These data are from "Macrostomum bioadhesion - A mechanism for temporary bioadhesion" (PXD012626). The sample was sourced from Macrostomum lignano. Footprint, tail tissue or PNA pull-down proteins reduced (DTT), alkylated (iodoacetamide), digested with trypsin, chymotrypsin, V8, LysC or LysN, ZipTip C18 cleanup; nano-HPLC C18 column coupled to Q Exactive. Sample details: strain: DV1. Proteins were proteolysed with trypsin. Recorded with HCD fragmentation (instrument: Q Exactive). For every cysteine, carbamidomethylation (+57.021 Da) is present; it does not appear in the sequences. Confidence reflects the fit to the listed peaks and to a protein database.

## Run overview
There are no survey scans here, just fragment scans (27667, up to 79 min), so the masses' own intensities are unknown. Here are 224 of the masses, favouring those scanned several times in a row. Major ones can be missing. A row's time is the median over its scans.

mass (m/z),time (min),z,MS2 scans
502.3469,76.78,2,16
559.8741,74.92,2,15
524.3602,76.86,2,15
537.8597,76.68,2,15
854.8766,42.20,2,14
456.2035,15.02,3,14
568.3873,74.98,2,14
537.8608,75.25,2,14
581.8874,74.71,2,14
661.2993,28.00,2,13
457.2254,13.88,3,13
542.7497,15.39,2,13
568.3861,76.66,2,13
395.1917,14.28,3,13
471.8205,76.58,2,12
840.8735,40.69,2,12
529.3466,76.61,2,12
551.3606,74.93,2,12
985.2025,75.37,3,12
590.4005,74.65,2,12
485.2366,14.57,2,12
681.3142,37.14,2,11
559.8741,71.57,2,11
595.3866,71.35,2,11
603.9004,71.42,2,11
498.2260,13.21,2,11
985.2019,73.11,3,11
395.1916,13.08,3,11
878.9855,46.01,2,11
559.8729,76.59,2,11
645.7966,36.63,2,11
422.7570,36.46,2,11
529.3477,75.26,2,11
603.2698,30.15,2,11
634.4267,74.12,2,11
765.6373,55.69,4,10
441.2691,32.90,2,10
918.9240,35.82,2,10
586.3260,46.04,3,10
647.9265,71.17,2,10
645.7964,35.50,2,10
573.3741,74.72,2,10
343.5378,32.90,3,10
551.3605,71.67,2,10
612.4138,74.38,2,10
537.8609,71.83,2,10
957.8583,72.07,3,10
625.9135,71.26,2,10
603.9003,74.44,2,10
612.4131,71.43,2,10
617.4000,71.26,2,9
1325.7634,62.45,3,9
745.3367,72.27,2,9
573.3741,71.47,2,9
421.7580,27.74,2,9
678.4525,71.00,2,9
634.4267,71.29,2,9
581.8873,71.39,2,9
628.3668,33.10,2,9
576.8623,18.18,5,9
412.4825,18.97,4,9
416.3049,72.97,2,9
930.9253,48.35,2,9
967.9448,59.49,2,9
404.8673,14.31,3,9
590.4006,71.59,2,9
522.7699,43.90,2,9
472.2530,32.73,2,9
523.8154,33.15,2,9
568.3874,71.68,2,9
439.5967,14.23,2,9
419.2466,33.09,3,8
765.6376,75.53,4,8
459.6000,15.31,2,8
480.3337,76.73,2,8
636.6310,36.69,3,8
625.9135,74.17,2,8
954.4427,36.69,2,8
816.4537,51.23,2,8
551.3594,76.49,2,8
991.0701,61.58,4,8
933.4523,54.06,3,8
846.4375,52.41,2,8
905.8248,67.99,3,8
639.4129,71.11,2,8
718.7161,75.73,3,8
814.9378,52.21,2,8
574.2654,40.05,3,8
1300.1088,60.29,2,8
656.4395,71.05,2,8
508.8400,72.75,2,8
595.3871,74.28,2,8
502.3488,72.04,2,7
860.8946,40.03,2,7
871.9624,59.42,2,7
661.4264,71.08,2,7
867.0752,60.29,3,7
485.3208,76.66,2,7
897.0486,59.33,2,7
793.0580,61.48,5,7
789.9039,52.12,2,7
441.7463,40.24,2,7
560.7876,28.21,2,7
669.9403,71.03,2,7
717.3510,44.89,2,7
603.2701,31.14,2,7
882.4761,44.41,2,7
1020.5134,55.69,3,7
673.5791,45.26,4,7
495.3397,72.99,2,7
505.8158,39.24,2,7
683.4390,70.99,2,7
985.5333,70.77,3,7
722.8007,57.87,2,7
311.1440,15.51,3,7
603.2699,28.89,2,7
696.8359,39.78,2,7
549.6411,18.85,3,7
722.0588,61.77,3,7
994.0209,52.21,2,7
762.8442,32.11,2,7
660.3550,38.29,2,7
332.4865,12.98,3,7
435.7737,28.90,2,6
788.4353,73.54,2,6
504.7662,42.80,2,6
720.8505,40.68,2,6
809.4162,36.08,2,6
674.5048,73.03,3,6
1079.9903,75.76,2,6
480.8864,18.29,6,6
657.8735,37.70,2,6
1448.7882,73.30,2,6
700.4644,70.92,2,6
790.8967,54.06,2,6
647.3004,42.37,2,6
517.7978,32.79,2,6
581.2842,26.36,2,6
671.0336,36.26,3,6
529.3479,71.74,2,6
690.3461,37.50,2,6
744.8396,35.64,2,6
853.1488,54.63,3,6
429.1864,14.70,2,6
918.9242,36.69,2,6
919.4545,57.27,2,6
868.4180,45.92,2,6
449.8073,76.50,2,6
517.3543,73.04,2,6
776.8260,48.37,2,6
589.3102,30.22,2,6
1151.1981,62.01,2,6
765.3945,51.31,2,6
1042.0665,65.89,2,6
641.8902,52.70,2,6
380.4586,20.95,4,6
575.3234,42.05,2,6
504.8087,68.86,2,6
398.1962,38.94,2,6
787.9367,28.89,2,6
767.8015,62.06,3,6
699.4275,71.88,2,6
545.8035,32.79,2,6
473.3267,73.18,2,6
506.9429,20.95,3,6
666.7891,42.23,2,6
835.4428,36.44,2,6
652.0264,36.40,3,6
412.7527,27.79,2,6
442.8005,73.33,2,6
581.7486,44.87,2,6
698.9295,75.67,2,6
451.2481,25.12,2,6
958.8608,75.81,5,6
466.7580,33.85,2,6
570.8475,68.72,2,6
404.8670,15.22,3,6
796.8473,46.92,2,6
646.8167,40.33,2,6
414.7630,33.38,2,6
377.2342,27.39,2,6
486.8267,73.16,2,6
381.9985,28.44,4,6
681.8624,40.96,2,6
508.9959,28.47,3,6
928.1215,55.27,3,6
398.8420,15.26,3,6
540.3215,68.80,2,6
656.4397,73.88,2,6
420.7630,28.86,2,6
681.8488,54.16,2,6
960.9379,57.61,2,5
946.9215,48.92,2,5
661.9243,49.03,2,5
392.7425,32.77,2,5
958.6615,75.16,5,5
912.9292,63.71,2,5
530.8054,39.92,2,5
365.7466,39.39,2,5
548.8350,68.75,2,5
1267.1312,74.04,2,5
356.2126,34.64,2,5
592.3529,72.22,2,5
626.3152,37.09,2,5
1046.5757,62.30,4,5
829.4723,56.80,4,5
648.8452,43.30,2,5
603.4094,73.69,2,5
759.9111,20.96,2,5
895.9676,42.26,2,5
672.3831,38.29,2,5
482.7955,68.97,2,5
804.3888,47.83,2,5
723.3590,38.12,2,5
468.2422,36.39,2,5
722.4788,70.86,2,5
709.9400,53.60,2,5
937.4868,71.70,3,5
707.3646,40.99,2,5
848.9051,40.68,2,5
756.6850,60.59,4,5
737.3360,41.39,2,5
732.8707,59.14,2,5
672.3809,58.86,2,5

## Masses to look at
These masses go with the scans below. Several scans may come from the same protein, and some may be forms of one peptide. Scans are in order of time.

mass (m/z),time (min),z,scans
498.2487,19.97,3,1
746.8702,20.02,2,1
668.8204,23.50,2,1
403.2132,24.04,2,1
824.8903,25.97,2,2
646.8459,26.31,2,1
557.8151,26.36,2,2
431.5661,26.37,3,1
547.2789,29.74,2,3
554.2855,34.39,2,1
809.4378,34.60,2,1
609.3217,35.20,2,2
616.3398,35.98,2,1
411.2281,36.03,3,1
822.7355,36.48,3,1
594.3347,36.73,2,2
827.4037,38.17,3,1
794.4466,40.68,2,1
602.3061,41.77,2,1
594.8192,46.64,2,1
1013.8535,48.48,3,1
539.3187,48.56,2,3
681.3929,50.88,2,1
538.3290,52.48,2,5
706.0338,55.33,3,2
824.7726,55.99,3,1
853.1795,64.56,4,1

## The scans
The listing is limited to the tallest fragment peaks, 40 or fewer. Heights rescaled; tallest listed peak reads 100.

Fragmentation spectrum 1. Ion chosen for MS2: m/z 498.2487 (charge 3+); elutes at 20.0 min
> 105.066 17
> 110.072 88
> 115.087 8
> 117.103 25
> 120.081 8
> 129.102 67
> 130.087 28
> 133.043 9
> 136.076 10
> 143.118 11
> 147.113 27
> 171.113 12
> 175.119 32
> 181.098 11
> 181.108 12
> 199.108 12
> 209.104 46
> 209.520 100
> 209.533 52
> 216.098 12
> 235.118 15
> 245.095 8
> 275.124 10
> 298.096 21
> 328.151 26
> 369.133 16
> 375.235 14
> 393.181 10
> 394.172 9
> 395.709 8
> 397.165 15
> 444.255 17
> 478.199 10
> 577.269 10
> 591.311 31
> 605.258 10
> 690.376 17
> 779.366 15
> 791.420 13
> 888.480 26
Labelled peaks: 175.119 (y1), 375.235 (y3), 591.311 (y5), 690.376 (y6), 791.420 (y7), 888.480 (y8), 397.165 (b3), 605.258 (b5), 393.181 (b7-H2O^2+), 577.269 (a5), 369.133 (int CHA), 110.072 (imm H), 133.043 (imm C(cam))
Match: VCHAHPTVSESLR 0.99
Source protein: Dihydrolipoyl dehydrogenase (A0A1I8J1H2)

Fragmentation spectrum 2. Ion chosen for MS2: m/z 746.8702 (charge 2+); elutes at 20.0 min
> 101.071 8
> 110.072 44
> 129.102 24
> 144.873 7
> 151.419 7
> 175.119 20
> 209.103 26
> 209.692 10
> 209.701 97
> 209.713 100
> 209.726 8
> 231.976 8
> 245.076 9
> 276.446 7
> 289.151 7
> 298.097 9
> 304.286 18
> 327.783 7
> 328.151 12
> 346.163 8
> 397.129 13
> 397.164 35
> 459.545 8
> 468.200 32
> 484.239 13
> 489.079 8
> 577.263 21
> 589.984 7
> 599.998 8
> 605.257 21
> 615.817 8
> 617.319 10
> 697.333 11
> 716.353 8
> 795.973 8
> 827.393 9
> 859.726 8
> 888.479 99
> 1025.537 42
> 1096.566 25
Same neutral mass as scan 1, in a different charge state and at about the same time. The peaks in common include scan 1's b3, b5, y1 and y8.
Labelled peaks: 175.119 (y1), 888.479 (y8), 1025.537 (y9), 1096.566 (y10), 617.319 (y11^2+), 697.333 (y12^2+), 397.164 (b3), 468.200 (b4), 605.257 (b5), 577.263 (a5), 209.103 (int HA), 298.097 (int CH), 346.163 (int HAH), 110.072 (imm H)
Match: VCHAHPTVSESLR 0.99
Source protein: Dihydrolipoyl dehydrogenase (A0A1I8J1H2)

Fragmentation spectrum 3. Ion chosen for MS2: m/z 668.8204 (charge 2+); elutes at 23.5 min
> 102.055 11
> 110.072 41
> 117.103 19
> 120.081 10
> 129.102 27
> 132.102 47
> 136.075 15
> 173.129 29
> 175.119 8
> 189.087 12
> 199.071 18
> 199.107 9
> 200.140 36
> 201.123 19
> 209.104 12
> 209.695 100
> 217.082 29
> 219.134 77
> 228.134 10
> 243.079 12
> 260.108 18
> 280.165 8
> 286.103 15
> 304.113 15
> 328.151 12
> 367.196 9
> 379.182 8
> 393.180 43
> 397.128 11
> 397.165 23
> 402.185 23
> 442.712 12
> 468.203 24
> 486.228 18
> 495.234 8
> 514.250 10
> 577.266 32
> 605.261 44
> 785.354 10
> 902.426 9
Relative to scan 1, this peptide measures about 156.10 Da lighter. Shared peaks include that scan's b3 and b5. Moved by the same mass: that scan's y3 to 219.134 (y2 here).
Labelled peaks: 132.102 (y1), 219.134 (y2), 260.108 (b2), 397.165 (b3), 468.203 (b4), 605.261 (b5), 402.185 (b7^2+), 902.426 (b8), 495.234 (b9^2+), 201.123 (y2-H2O), 785.354 (b7-H2O), 393.180 (b7-H2O^2+), 442.712 (b8-H2O^2+), 486.228 (b9-H2O^2+), 577.266 (a5), 189.087 (int SE-CO), 199.071 (int SE-H2O), 199.107 (int PT), 209.104 (int HA), 217.082 (int SE), 286.103 (int SES-H2O), 304.113 (int SES), 514.250 (int PTVSE), 102.055 (imm E), 110.072 (imm H)
Match: VCHAHPTVSESL 0.99
Source protein: Dihydrolipoyl dehydrogenase (A0A1I8J1H2)

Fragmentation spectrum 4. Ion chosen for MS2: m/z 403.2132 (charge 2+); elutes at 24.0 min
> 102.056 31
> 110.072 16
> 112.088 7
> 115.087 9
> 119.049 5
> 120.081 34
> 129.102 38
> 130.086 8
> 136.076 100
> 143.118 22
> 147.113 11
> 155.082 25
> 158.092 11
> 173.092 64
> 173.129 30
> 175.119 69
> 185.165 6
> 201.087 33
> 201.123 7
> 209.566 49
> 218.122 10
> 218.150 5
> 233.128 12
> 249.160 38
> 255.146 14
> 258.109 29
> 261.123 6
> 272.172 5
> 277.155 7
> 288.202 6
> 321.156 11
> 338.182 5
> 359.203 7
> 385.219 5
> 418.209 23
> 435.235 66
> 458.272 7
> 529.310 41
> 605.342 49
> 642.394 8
Labelled peaks: 175.119 (y1), 338.182 (y2), 435.235 (y3), 605.342 (y5), 201.087 (b2), 258.109 (b3), 158.092 (y1-NH3), 321.156 (y2-NH3), 418.209 (y3-NH3), 173.092 (a2), 233.128 (int PY-CO), 261.123 (int PY), 102.056 (imm E), 112.088 (imm R-NH3), 136.076 (imm Y)
Match: AEGIPYR 0.98
Source protein: Dihydrolipoyl dehydrogenase (A0A1I8J1H2)

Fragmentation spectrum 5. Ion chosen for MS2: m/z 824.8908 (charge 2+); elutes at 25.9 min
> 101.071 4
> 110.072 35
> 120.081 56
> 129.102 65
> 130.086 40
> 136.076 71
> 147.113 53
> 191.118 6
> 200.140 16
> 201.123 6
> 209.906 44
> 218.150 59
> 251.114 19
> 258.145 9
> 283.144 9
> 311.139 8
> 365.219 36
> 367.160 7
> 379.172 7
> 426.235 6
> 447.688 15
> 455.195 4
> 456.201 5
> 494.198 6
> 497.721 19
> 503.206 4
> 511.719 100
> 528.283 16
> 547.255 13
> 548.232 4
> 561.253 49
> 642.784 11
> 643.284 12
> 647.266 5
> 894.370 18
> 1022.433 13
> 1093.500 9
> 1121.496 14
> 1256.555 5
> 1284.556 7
Labelled peaks: 147.113 (y1), 218.150 (y2), 365.219 (y3), 528.283 (y4), 251.114 (b2), 379.172 (b3), 494.198 (b4), 894.370 (b7), 447.688 (b7^2+), 1022.433 (b8), 511.719 (b8^2+), 1121.496 (b9), 561.253 (b9^2+), 1284.556 (b10), 642.784 (b10^2+), 129.102 (y1-H2O), 130.086 (y1-NH3), 200.140 (y2-H2O), 201.123 (y2-NH3), 503.206 (b8-NH3^2+), 1093.500 (a9), 283.144 (int YF-CO), 311.139 (int YF), 101.071 (imm Q), 110.072 (imm H), 120.081 (imm F), 136.076 (imm Y), 643.284 (b10^2+ 13C)
Match: (ac)-AHQDREDQVYFAK 0.99
Source protein: Uncharacterized protein (BOX15_Mlig021321g1, A0A267E929)

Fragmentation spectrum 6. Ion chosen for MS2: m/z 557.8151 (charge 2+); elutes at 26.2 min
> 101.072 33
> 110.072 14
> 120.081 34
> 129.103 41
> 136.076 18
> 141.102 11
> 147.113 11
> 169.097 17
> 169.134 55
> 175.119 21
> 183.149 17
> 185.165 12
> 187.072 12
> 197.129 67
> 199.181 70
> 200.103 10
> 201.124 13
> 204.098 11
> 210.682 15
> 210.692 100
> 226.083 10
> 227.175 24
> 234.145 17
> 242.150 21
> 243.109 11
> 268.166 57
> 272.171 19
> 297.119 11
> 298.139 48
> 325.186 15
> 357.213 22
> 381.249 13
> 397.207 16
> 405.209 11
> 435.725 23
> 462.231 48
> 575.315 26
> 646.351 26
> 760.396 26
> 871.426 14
Labelled peaks: 147.113 (y1), 234.145 (y2), 405.209 (y4), 462.231 (y5), 575.315 (y6), 646.351 (y7), 760.396 (y8), 227.175 (b2), 129.103 (y1-H2O), 871.426 (y9-NH3), 435.725 (y9-H2O^2+), 199.181 (a2), 242.150 (int ALG), 101.072 (imm Q)
Match: LLQNALGGNSK 0.99
Source protein: Kinesin-like protein 6 (A0A1I8IKH8)

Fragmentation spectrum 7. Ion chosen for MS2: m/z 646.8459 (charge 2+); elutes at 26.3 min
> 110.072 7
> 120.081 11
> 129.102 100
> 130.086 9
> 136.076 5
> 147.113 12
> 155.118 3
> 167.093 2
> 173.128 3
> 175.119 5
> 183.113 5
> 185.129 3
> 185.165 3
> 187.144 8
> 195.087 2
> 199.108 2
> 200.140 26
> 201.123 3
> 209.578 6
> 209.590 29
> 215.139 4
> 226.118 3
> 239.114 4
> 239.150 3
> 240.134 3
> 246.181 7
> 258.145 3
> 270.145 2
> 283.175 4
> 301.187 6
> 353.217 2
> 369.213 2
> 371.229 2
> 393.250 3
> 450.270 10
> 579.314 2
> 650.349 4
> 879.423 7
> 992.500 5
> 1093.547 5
Labelled peaks: 147.113 (y1), 246.181 (y2), 393.250 (y3), 450.270 (y4), 579.314 (y5), 650.349 (y6), 879.423 (y8), 992.500 (y9), 1093.547 (y10), 200.140 (b2), 301.187 (b3), 129.102 (y1-H2O), 130.086 (y1-NH3), 183.113 (b2-NH3), 283.175 (b3-H2O), 120.081 (imm F)
Match: AKTINDAEGFVK 0.99
Source protein: Dihydrolipoyl dehydrogenase (A0A1I8J1H2)

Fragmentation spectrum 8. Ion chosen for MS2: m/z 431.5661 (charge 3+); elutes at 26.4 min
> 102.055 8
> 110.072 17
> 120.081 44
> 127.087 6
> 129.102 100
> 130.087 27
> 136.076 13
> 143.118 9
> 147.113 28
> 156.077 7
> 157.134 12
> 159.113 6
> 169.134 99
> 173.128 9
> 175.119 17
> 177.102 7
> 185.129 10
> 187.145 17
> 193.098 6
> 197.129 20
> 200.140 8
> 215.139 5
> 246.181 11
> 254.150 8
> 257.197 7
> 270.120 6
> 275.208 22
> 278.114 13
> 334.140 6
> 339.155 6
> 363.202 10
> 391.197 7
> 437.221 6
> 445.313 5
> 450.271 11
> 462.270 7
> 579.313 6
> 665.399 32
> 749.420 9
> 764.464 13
The same neutral mass as scan 7, at another charge and at about the same time. Recurring here: scan 7's b2, y1, y2, y4 and y5.
Labelled peaks: 147.113 (y1), 246.181 (y2), 197.129 (y3^2+), 450.271 (y4), 579.313 (y5), 200.140 (b2), 129.102 (y1-H2O), 130.087 (y1-NH3), 334.140 (int EGF), 102.055 (imm E), 120.081 (imm F)
Match: AKTINDAEGFVK 0.99
Source protein: Dihydrolipoyl dehydrogenase (A0A1I8J1H2)

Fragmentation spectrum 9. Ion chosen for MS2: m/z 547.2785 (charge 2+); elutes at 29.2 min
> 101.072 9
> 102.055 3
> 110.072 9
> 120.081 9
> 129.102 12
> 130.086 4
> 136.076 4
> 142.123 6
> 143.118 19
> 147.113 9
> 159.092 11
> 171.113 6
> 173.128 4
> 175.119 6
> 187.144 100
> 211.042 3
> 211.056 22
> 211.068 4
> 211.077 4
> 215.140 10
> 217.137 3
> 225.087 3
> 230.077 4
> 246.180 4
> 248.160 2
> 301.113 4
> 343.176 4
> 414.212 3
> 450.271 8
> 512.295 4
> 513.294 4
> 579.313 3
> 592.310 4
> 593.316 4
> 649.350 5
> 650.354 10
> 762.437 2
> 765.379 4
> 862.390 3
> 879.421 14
Against scan 8, the neutral mass is about 199.13 Da lighter. Shared peaks include scan 8's y1, y2, y4 and y5.
Labelled peaks: 147.113 (y1), 246.180 (y2), 450.271 (y4), 579.313 (y5), 650.354 (y6), 765.379 (y7), 879.421 (y8), 215.140 (b2), 129.102 (y1-H2O), 130.086 (y1-NH3), 862.390 (y8-NH3), 187.144 (a2), 230.077 (int ND), 301.113 (int NDA), 102.055 (imm E), 120.081 (imm F)
Match: TINDAEGFVK 0.99
Source protein: Dihydrolipoyl dehydrogenase (A0A1I8J1H2)

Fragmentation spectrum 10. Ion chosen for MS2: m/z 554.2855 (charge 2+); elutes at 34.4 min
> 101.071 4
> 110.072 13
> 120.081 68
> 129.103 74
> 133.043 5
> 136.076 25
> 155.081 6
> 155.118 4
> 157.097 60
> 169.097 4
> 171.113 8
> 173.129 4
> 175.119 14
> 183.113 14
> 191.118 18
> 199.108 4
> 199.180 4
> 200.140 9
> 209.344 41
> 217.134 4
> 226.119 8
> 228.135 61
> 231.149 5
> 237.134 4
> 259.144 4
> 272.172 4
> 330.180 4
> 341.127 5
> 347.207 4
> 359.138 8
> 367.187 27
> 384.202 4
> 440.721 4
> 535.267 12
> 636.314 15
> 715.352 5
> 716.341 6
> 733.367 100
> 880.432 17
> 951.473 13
Labelled peaks: 175.119 (y1), 535.267 (y4), 636.314 (y5), 733.367 (y6), 367.187 (y6^2+), 880.432 (y7), 440.721 (y7^2+), 951.473 (y8), 157.097 (b2), 228.135 (b3), 715.352 (y6-H2O), 716.341 (y6-NH3), 129.103 (a2), 200.140 (a3), 171.113 (int VA), 199.108 (int PT), 341.127 (int PTC-H2O), 359.138 (int PTC), 120.081 (imm F), 133.043 (imm C(cam))
Match: GVAFPTCISR 0.99
Source protein: Peptidase_M24 domain-containing protein (A0A1I8HA57)

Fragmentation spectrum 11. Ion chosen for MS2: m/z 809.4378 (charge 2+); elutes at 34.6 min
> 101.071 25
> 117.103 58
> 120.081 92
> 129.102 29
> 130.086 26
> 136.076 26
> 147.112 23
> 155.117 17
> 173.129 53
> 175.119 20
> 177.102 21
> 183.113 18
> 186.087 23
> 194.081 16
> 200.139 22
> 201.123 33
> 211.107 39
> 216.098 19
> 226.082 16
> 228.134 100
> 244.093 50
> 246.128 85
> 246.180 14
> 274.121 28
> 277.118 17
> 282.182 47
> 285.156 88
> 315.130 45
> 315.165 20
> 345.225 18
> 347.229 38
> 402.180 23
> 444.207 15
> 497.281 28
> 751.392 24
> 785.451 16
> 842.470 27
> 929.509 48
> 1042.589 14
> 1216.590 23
Labelled peaks: 147.112 (y1), 246.180 (y2), 347.229 (y3), 785.451 (y7), 842.470 (y8), 929.509 (y9), 1042.589 (y10), 228.134 (b2), 285.156 (b3), 129.102 (y1-H2O), 130.086 (y1-NH3), 751.392 (y15-NH3^2+), 211.107 (b2-NH3), 200.139 (a2), 173.129 (int SI-CO), 183.113 (int SI-H2O), 186.087 (int QG), 201.123 (int SI), 101.071 (imm Q), 120.081 (imm F)
Match: VQGFGSISGPNQVTVK 0.90
Source protein: Dihydrolipoyl dehydrogenase (A0A1I8J1H2)

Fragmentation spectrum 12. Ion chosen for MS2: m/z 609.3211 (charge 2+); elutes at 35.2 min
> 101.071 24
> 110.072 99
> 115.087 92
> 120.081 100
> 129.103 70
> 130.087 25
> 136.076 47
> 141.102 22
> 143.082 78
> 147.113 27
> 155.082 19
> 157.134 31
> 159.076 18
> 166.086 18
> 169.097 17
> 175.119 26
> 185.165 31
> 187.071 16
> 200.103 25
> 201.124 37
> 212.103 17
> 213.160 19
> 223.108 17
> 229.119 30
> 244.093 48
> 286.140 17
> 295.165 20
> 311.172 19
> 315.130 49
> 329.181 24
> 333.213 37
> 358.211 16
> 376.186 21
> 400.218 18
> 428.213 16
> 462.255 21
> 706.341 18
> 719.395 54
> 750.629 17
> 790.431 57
Labelled peaks: 147.113 (y1), 333.213 (y3), 462.255 (y4), 719.395 (y7), 790.431 (y8), 143.082 (b2), 200.103 (b3), 315.130 (b4), 428.213 (b5), 129.103 (y1-H2O), 130.087 (y1-NH3), 115.087 (a2), 400.218 (a5), 244.093 (int AGD), 286.140 (int GDL), 329.181 (int ASAV)
Match: AAGDLASAVESVK 0.99
Source protein: Peptidase_M24 domain-containing protein (A0A1I8HA57)

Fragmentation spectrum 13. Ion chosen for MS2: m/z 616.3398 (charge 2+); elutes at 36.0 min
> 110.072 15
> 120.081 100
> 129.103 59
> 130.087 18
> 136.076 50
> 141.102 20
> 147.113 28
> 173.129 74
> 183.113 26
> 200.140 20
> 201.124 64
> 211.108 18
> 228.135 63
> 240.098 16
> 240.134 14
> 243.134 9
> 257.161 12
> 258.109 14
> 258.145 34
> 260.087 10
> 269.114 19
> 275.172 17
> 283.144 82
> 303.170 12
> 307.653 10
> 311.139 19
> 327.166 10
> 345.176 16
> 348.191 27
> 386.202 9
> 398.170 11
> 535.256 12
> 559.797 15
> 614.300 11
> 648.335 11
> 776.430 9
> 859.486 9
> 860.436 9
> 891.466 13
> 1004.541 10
Labelled peaks: 147.113 (y1), 275.172 (y2), 535.256 (y4), 648.335 (y5), 776.430 (y6), 891.466 (y7), 1004.541 (y8), 559.797 (y9^2+), 228.135 (b2), 129.103 (y1-H2O), 130.087 (y1-NH3), 257.161 (y2-H2O), 258.145 (y2-NH3), 386.202 (y3-H2O), 211.108 (b2-NH3), 200.140 (a2)
Match: LNLDKLMEQK 0.99
Source protein: Dihydrolipoyl dehydrogenase (A0A1I8J1H2)

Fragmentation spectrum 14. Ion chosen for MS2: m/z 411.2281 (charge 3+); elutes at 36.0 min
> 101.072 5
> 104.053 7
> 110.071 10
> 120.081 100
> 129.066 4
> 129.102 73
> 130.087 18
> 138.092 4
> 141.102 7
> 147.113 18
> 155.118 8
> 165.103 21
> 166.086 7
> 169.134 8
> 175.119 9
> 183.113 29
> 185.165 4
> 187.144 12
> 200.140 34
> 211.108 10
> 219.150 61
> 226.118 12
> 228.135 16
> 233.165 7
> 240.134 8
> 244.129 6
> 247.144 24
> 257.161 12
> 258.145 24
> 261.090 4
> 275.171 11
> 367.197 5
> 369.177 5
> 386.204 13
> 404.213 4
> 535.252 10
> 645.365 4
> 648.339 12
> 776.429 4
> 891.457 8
Same neutral mass as scan 13, in a different charge state and at about the same time. The peaks in common include scan 13's b2, y1, y2, y4, y5, y6 and y7.
Labelled peaks: 147.113 (y1), 275.171 (y2), 138.092 (y2^2+), 404.213 (y3), 535.252 (y4), 648.339 (y5), 776.429 (y6), 891.457 (y7), 228.135 (b2), 129.102 (y1-H2O), 130.087 (y1-NH3), 257.161 (y2-H2O), 258.145 (y2-NH3), 386.204 (y3-H2O), 211.108 (b2-NH3), 200.140 (a2), 101.072 (imm Q), 104.053 (imm M)
Match: LNLDKLMEQK 0.99
Source protein: Dihydrolipoyl dehydrogenase (A0A1I8J1H2)

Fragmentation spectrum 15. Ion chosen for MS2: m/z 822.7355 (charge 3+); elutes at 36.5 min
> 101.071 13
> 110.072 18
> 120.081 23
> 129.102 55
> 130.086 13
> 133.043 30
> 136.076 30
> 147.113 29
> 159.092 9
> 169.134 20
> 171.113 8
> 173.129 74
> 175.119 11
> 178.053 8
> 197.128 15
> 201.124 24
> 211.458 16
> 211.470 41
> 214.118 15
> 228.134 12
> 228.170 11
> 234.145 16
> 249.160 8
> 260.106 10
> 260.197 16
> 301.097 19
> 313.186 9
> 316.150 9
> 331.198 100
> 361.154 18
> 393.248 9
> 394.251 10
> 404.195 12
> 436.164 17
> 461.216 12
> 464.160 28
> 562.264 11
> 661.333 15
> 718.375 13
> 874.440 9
Labelled peaks: 147.113 (y1), 234.145 (y2), 331.198 (y3), 661.333 (y6), 874.440 (y8), 201.124 (b2), 361.154 (b3), 129.102 (y1-H2O), 130.086 (y1-NH3), 313.186 (y3-H2O), 173.129 (a2), 228.134 (int LGG), 133.043 (imm C(cam))
Match: TVCVEKDASLGGTCLNVGCIPSK at M+1 0.90
Source protein: Dihydrolipoyl dehydrogenase (A0A1I8J1H2)

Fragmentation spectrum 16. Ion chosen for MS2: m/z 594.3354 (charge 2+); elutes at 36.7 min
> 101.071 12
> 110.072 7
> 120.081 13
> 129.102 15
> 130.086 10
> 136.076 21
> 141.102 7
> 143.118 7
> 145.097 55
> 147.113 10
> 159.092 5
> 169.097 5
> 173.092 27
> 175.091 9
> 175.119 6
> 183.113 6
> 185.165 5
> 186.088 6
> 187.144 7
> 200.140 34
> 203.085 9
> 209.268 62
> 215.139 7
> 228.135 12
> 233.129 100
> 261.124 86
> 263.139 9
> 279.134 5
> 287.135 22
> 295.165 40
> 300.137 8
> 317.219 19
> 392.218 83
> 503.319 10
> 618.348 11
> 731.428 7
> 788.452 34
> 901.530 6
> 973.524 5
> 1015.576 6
Labelled peaks: 147.113 (y1), 317.219 (y3), 503.319 (y5), 618.348 (y6), 731.428 (y7), 788.452 (y8), 901.530 (y9), 1015.576 (y10), 173.092 (b2), 287.135 (b3), 129.102 (y1-H2O), 130.086 (y1-NH3), 145.097 (a2)
Match: TANLGLDSVGIK 0.99
Source protein: Dihydrolipoyl dehydrogenase (A0A1I8J1H2)

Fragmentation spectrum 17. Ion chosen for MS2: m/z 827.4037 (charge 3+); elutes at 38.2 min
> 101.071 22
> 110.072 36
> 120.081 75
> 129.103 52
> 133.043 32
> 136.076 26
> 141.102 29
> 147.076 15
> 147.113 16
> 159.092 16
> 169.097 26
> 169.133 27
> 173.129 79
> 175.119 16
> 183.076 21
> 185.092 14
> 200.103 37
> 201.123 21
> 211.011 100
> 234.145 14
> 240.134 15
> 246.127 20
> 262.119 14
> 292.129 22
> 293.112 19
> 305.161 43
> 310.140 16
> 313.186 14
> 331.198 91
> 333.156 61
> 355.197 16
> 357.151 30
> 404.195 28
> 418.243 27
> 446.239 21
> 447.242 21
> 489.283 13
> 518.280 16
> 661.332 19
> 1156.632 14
Labelled peaks: 147.113 (y1), 234.145 (y2), 331.198 (y3), 661.332 (y6), 201.123 (b2), 129.103 (y1-H2O), 313.186 (y3-H2O), 173.129 (a2), 333.156 (a3), 133.043 (imm C(cam))
Match: TVCIEKDASLGGTCLNVGCIPSK at M+1 0.60 or other 0.40
Source protein: a variant or close relative of Dihydrolipoyl dehydrogenase (A0A1I8J1H2), if the peptide is right

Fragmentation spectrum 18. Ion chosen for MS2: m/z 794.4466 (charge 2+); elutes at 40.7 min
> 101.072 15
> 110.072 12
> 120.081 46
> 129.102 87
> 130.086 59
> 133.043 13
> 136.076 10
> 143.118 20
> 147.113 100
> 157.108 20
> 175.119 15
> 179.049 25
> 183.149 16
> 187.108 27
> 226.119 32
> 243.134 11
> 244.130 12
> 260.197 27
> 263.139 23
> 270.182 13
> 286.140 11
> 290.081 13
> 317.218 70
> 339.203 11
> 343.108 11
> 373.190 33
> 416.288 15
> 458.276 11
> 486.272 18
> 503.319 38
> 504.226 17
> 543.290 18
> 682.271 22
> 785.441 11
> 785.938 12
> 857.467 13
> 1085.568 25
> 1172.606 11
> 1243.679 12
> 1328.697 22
Compared with scan 16, this peptide measures about 400.22 Da heavier. Recurring here: that scan's y1, y3 and y5.
Labelled peaks: 147.113 (y1), 260.197 (y2), 317.218 (y3), 416.288 (y4), 503.319 (y5), 857.467 (b8), 1085.568 (b10), 543.290 (b10^2+), 1172.606 (b11), 1328.697 (b13), 129.102 (y1-H2O), 130.086 (y1-NH3), 785.441 (p-H2O^2+), 785.938 (p-NH3^2+), 187.108 (int SV), 226.119 (int SVG-H2O), 244.130 (int SVG), 270.182 (int VGI), 286.140 (int GLD), 120.081 (imm F)
Match: RPFTANLGLDSVGIK 0.90
Source protein: Dihydrolipoyl dehydrogenase (A0A1I8J1H2)

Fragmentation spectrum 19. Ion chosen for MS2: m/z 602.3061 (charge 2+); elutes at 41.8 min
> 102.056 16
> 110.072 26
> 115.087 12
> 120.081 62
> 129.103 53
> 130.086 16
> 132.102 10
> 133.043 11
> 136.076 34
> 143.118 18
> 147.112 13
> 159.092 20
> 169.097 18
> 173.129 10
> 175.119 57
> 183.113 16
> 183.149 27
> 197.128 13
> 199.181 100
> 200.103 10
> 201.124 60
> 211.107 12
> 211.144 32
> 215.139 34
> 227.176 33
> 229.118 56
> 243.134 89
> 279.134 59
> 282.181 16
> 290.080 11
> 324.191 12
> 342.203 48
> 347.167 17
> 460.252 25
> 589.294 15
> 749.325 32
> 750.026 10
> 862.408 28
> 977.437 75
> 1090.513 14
Labelled peaks: 175.119 (y1), 347.167 (y3), 460.252 (y4), 589.294 (y5), 749.325 (y6), 862.408 (y7), 977.437 (y8), 1090.513 (y9), 227.176 (b2), 342.203 (b3), 324.191 (b3-H2O), 199.181 (a2), 102.056 (imm E), 133.043 (imm C(cam))
Match: ILDLCELGDR 0.99
Source protein: Peptidase_M24 domain-containing protein (A0A1I8HA57)

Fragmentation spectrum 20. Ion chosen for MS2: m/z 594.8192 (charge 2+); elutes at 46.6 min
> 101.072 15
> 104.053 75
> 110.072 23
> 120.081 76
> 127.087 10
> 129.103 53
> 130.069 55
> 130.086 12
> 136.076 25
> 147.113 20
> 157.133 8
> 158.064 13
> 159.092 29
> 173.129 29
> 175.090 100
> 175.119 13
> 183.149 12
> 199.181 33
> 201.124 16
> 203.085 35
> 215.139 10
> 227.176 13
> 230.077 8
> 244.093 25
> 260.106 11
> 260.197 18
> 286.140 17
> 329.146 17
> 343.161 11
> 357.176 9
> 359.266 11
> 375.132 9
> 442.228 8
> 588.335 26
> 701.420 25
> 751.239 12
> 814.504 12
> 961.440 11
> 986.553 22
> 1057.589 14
Labelled peaks: 147.113 (y1), 260.197 (y2), 359.266 (y3), 588.335 (y5), 701.420 (y6), 814.504 (y7), 986.553 (y9), 1057.589 (y10), 203.085 (b2), 260.106 (b3), 375.132 (b4), 129.103 (y1-H2O), 130.086 (y1-NH3), 175.090 (a2), 199.181 (int LI-CO), 227.176 (int LI), 230.077 (int ND), 244.093 (int AGD), 286.140 (int GDL), 329.146 (int NDV), 343.161 (int IND), 357.176 (int AGDL), 442.228 (int INDV), 104.053 (imm M)
Match: MAGDLINDVLK 0.99
Source protein: Peptidase_M24 domain-containing protein (A0A1I8HA57)

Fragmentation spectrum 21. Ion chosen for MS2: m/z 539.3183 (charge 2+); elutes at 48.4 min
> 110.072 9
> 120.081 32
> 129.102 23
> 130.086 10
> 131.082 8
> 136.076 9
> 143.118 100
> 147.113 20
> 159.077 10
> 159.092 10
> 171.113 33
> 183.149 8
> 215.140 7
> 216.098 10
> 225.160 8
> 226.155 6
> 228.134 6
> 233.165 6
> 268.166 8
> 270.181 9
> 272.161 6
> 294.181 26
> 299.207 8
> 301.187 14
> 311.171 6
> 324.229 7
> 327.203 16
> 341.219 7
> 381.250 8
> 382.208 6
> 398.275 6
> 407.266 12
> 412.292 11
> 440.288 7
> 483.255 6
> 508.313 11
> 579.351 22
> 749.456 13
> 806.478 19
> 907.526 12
Labelled peaks: 147.113 (y1), 294.181 (y2), 407.266 (y3), 508.313 (y4), 579.351 (y5), 749.456 (y7), 806.478 (y8), 907.526 (y9), 171.113 (b2), 272.161 (b3), 129.102 (y1-H2O), 130.086 (y1-NH3), 311.171 (b4-H2O), 143.118 (a2), 131.082 (int TG-CO), 159.077 (int TG), 215.140 (int LT), 216.098 (int TGG), 228.134 (int GGI), 120.081 (imm F)
Match: GLTGGIATLFK 0.99
Source protein: a variant or close relative of Dihydrolipoyl dehydrogenase (A0A1I8J1H2)

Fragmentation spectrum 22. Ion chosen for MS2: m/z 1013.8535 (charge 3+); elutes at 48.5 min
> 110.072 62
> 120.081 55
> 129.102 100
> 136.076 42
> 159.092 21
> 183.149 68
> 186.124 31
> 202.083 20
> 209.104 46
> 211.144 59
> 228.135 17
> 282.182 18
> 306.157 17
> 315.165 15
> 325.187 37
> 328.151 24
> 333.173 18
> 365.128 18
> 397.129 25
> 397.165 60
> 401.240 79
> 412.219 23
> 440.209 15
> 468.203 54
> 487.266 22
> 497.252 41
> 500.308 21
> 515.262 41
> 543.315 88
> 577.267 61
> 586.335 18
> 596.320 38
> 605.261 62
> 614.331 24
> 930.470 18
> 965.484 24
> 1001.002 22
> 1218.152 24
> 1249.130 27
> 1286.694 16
Labelled peaks: 333.173 (y3), 543.315 (y5), 397.165 (b3), 468.203 (b4), 605.261 (b5), 965.484 (b18^2+), 1001.002 (b19^2+), 315.165 (y3-H2O), 440.209 (a4), 577.267 (a5), 306.157 (int AHP), 325.187 (int PIN), 412.219 (int PINS), 110.072 (imm H), 120.081 (imm F), 136.076 (imm Y)
Match: VCHAHPTVSESLREAALAAYFGKPINSI at M+1 0.90
Source protein: Dihydrolipoyl dehydrogenase (A0A1I8J1H2)

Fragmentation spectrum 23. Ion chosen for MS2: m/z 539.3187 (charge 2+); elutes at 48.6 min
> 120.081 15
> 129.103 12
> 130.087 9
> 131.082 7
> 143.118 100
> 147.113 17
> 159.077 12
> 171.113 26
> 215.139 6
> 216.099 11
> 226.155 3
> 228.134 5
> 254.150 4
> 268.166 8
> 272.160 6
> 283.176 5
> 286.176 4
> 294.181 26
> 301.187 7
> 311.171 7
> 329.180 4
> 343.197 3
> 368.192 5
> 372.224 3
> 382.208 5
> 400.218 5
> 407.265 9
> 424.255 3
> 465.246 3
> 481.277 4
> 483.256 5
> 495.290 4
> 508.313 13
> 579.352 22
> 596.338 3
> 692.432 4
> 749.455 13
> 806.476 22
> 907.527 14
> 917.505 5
The same precursor as scan 21 and at about the same time. Shared peaks include scan 21's y1, y2, y3, y4, y5, y7, y8 and y9.
Labelled peaks: 147.113 (y1), 294.181 (y2), 407.265 (y3), 508.313 (y4), 579.352 (y5), 692.432 (y6), 749.455 (y7), 806.476 (y8), 907.527 (y9), 171.113 (b2), 272.160 (b3), 329.180 (b4), 129.103 (y1-H2O), 130.087 (y1-NH3), 254.150 (b3-H2O), 311.171 (b4-H2O), 368.192 (b5-H2O), 481.277 (b6-H2O), 143.118 (a2), 301.187 (a4), 131.082 (int TG-CO), 159.077 (int TG), 215.139 (int LT), 216.099 (int TGG), 228.134 (int GGI), 268.166 (int IAT-H2O), 286.176 (int IAT), 343.197 (int GIAT), 120.081 (imm F)
Match: GLTGGIATLFK 0.99
Source protein: a variant or close relative of Dihydrolipoyl dehydrogenase (A0A1I8J1H2)

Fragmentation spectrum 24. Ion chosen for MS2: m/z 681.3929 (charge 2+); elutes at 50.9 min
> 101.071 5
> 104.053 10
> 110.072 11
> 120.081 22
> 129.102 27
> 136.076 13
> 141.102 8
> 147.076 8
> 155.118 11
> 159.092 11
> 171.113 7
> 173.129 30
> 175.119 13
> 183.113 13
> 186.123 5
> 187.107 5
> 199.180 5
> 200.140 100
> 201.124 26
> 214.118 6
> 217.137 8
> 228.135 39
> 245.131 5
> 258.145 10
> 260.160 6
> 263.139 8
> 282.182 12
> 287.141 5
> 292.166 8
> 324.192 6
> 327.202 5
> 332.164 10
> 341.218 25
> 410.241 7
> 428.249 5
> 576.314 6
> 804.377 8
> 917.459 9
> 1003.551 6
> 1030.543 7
Labelled peaks: 147.076 (y2), 260.160 (y3), 228.135 (b2), 341.218 (b3), 428.249 (b4), 1003.551 (b9), 324.192 (b3-NH3), 410.241 (b4-H2O), 200.140 (a2), 171.113 (int VA), 173.129 (int LS-CO), 183.113 (int LS-H2O), 186.123 (int NV-CO), 187.107 (int SV), 201.124 (int LS), 214.118 (int NV), 258.145 (int SVA), 292.166 (int YK), 327.202 (int NVI), 136.076 (imm Y)
Match: NLLSVAYKNVIGA 0.99
Source protein: Uncharacterized protein (BOX15_Mlig021321g1, A0A267E929)

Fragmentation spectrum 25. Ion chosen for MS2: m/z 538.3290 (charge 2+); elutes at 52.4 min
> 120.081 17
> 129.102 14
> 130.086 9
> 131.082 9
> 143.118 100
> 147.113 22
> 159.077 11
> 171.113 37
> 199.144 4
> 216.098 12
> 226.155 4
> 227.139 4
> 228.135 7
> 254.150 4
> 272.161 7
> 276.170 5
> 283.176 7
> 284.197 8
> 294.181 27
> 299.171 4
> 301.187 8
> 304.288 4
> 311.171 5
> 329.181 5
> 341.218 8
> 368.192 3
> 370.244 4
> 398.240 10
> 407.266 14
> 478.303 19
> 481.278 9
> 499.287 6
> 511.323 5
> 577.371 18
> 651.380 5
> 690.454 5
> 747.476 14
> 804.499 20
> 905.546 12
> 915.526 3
Labelled peaks: 147.113 (y1), 294.181 (y2), 407.266 (y3), 478.303 (y4), 577.371 (y5), 690.454 (y6), 747.476 (y7), 804.499 (y8), 905.546 (y9), 171.113 (b2), 272.161 (b3), 329.181 (b4), 499.287 (b6), 129.102 (y1-H2O), 130.086 (y1-NH3), 276.170 (y2-H2O), 254.150 (b3-H2O), 311.171 (b4-H2O), 368.192 (b5-H2O), 481.278 (b6-H2O), 651.380 (b8-H2O), 143.118 (a2), 301.187 (a4), 131.082 (int TG-CO), 159.077 (int TG), 216.098 (int TGG), 228.135 (int GGI), 284.197 (int IVA), 341.218 (int GIVA), 120.081 (imm F)
Match: GLTGGIVALFK 0.99
Source protein: Dihydrolipoyl dehydrogenase (A0A1I8J1H2)

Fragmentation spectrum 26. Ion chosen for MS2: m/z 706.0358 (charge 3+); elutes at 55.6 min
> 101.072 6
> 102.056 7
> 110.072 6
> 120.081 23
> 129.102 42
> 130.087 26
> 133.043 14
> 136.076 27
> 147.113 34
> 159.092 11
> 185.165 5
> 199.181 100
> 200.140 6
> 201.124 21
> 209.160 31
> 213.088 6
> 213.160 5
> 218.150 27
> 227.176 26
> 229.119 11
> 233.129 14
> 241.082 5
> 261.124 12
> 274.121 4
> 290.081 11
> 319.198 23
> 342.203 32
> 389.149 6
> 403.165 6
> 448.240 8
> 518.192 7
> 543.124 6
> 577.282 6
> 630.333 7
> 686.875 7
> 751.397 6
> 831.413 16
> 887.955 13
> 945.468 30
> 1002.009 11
Labelled peaks: 147.113 (y1), 218.150 (y2), 319.198 (y3), 448.240 (y4), 577.282 (y5), 630.333 (y11^2+), 686.875 (y12^2+), 751.397 (y13^2+), 831.413 (y14^2+), 887.955 (y15^2+), 945.468 (y16^2+), 1002.009 (y17^2+), 227.176 (b2), 342.203 (b3), 129.102 (y1-H2O), 130.087 (y1-NH3), 200.140 (y2-H2O), 201.124 (y2-NH3), 199.181 (a2), 229.119 (int LD), 274.121 (int LC), 290.081 (int CE), 389.149 (int DLC), 403.165 (int LCE), 518.192 (int DLCE), 101.072 (imm Q), 102.056 (imm E), 133.043 (imm C(cam))
Match: ILDLCELGDRLIQEETAK 0.99
Source protein: Peptidase_M24 domain-containing protein (A0A1I8HA57)

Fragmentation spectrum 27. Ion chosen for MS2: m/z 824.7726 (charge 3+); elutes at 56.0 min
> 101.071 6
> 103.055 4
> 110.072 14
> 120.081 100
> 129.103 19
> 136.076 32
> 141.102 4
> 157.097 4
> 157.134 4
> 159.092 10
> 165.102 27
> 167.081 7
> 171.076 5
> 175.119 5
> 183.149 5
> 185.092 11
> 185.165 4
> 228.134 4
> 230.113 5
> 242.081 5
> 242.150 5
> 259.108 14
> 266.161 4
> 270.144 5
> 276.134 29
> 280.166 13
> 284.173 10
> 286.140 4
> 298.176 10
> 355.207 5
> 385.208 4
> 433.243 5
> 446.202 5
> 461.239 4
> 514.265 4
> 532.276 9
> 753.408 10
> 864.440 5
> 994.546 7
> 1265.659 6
Labelled peaks: 284.173 (y2), 355.207 (y3), 753.408 (y7), 994.546 (y9), 1265.659 (y12), 276.134 (b2), 129.103 (y1-H2O), 266.161 (y2-H2O), 864.440 (y8-NH3), 259.108 (b2-NH3), 446.202 (b4-H2O), 157.097 (int PS-CO), 167.081 (int PS-H2O), 185.092 (int PS), 230.113 (int QT), 242.150 (int IQ), 280.166 (int PSI-H2O), 286.140 (int IGD), 298.176 (int PSI), 385.208 (int TSVP), 461.239 (int PSIY), 532.276 (int PSIYA), 101.071 (imm Q), 110.072 (imm H), 120.081 (imm F), 136.076 (imm Y)
Match: FQTSVPSIYAIGDVIQGPMLAHK 0.90
Source protein: Dihydrolipoyl dehydrogenase (A0A1I8J1H2)

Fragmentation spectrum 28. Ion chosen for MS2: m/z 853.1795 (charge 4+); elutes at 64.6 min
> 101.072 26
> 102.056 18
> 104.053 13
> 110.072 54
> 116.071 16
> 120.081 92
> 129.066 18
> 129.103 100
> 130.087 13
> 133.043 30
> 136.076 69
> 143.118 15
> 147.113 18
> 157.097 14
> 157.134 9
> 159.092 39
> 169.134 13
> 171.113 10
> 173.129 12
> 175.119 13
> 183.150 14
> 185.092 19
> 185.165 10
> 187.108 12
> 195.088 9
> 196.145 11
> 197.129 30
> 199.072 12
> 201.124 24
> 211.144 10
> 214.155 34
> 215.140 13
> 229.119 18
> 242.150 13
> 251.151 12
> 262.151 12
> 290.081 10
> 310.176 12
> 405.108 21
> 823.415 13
Labelled peaks: 147.113 (y1), 310.176 (y2), 823.415 (y14^2+), 242.150 (b2), 129.103 (y1-H2O), 130.087 (y1-NH3), 101.072 (a1), 214.155 (a2), 405.108 (int CED), 102.056 (imm E), 110.072 (imm H), 120.081 (imm F), 133.043 (imm C(cam)), 136.076 (imm Y)
Match: QICEDILDVLDSHLIPSATVDESRVFFYK 0.60 or other 0.40
Source protein: Uncharacterized protein (BOX15_Mlig021321g1, A0A267E929), if the peptide is right

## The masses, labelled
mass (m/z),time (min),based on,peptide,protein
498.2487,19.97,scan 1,VCHAHPTVSESLR,Dihydrolipoyl dehydrogenase (A0A1I8J1H2)
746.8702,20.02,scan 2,VCHAHPTVSESLR,Dihydrolipoyl dehydrogenase (A0A1I8J1H2)
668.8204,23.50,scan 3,VCHAHPTVSESL,Dihydrolipoyl dehydrogenase (A0A1I8J1H2)
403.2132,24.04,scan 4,AEGIPYR,Dihydrolipoyl dehydrogenase (A0A1I8J1H2)
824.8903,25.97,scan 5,(ac)-AHQDREDQVYFAK,Uncharacterized protein (A0A267E929)
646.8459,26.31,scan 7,AKTINDAEGFVK,Dihydrolipoyl dehydrogenase (A0A1I8J1H2)
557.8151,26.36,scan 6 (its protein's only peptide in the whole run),LLQNALGGNSK,Kinesin-like protein 6 (A0A1I8IKH8) (rests on one peptide)
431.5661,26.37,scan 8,AKTINDAEGFVK,Dihydrolipoyl dehydrogenase (A0A1I8J1H2)
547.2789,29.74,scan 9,TINDAEGFVK,Dihydrolipoyl dehydrogenase (A0A1I8J1H2)
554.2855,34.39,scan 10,GVAFPTCISR,Peptidase_M24 domain-containing protein (A0A1I8HA57)
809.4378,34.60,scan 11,VQGFGSISGPNQVTVK,Dihydrolipoyl dehydrogenase (A0A1I8J1H2)
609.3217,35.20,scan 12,AAGDLASAVESVK,Peptidase_M24 domain-containing protein (A0A1I8HA57)
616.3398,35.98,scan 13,LNLDKLMEQK,Dihydrolipoyl dehydrogenase (A0A1I8J1H2)
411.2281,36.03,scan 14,LNLDKLMEQK,Dihydrolipoyl dehydrogenase (A0A1I8J1H2)
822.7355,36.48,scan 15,TVCVEKDASLGGTCLNVGCIPSK at M+1,Dihydrolipoyl dehydrogenase (A0A1I8J1H2)
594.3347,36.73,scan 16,TANLGLDSVGIK,Dihydrolipoyl dehydrogenase (A0A1I8J1H2)
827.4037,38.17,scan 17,TVCIEKDASLGGTCLNVGCIPSK at M+1 (uncertain),"a variant or close relative of Dihydrolipoyl dehydrogenase (A0A1I8J1H2), if the peptide is right"
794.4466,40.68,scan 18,RPFTANLGLDSVGIK,Dihydrolipoyl dehydrogenase (A0A1I8J1H2)
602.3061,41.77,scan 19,ILDLCELGDR,Peptidase_M24 domain-containing protein (A0A1I8HA57)
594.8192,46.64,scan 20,MAGDLINDVLK,Peptidase_M24 domain-containing protein (A0A1I8HA57)
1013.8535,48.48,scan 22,VCHAHPTVSESLREAALAAYFGKPINSI at M+1,Dihydrolipoyl dehydrogenase (A0A1I8J1H2)
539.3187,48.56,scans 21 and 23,GLTGGIATLFK,a variant or close relative of Dihydrolipoyl dehydrogenase (A0A1I8J1H2)
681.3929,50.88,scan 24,NLLSVAYKNVIGA,Uncharacterized protein (A0A267E929)
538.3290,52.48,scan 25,GLTGGIVALFK,Dihydrolipoyl dehydrogenase (A0A1I8J1H2)
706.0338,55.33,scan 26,ILDLCELGDRLIQEETAK,Peptidase_M24 domain-containing protein (A0A1I8HA57)
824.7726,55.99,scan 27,FQTSVPSIYAIGDVIQGPMLAHK,Dihydrolipoyl dehydrogenase (A0A1I8J1H2)
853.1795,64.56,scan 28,QICEDILDVLDSHLIPSATVDESRVFFYK (uncertain),"Uncharacterized protein (A0A267E929), if the peptide is right"

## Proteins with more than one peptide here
- Scans 1, 2, 3, 4, 7, 8, 9, 11, 13, 14, 15, 16, 18, 21, 22, 23, 25 and 27: 14 peptides of Dihydrolipoyl dehydrogenase (A0A1I8J1H2) or of its close relatives. Scan 17 may belong here too.
- Scans 5 and 24: 2 peptides of Uncharacterized protein (BOX15_Mlig021321g1, A0A267E929). These scans cover residues 2-14 and 45-57 of its 252 residues. Scan 28 may belong here too.
- Scans 10, 12, 19, 20 and 26: 5 peptides of Peptidase_M24 domain-containing protein (A0A1I8HA57). These scans cover residues 24-34, 46-63, 74-83 and 376-388 of its 391 residues.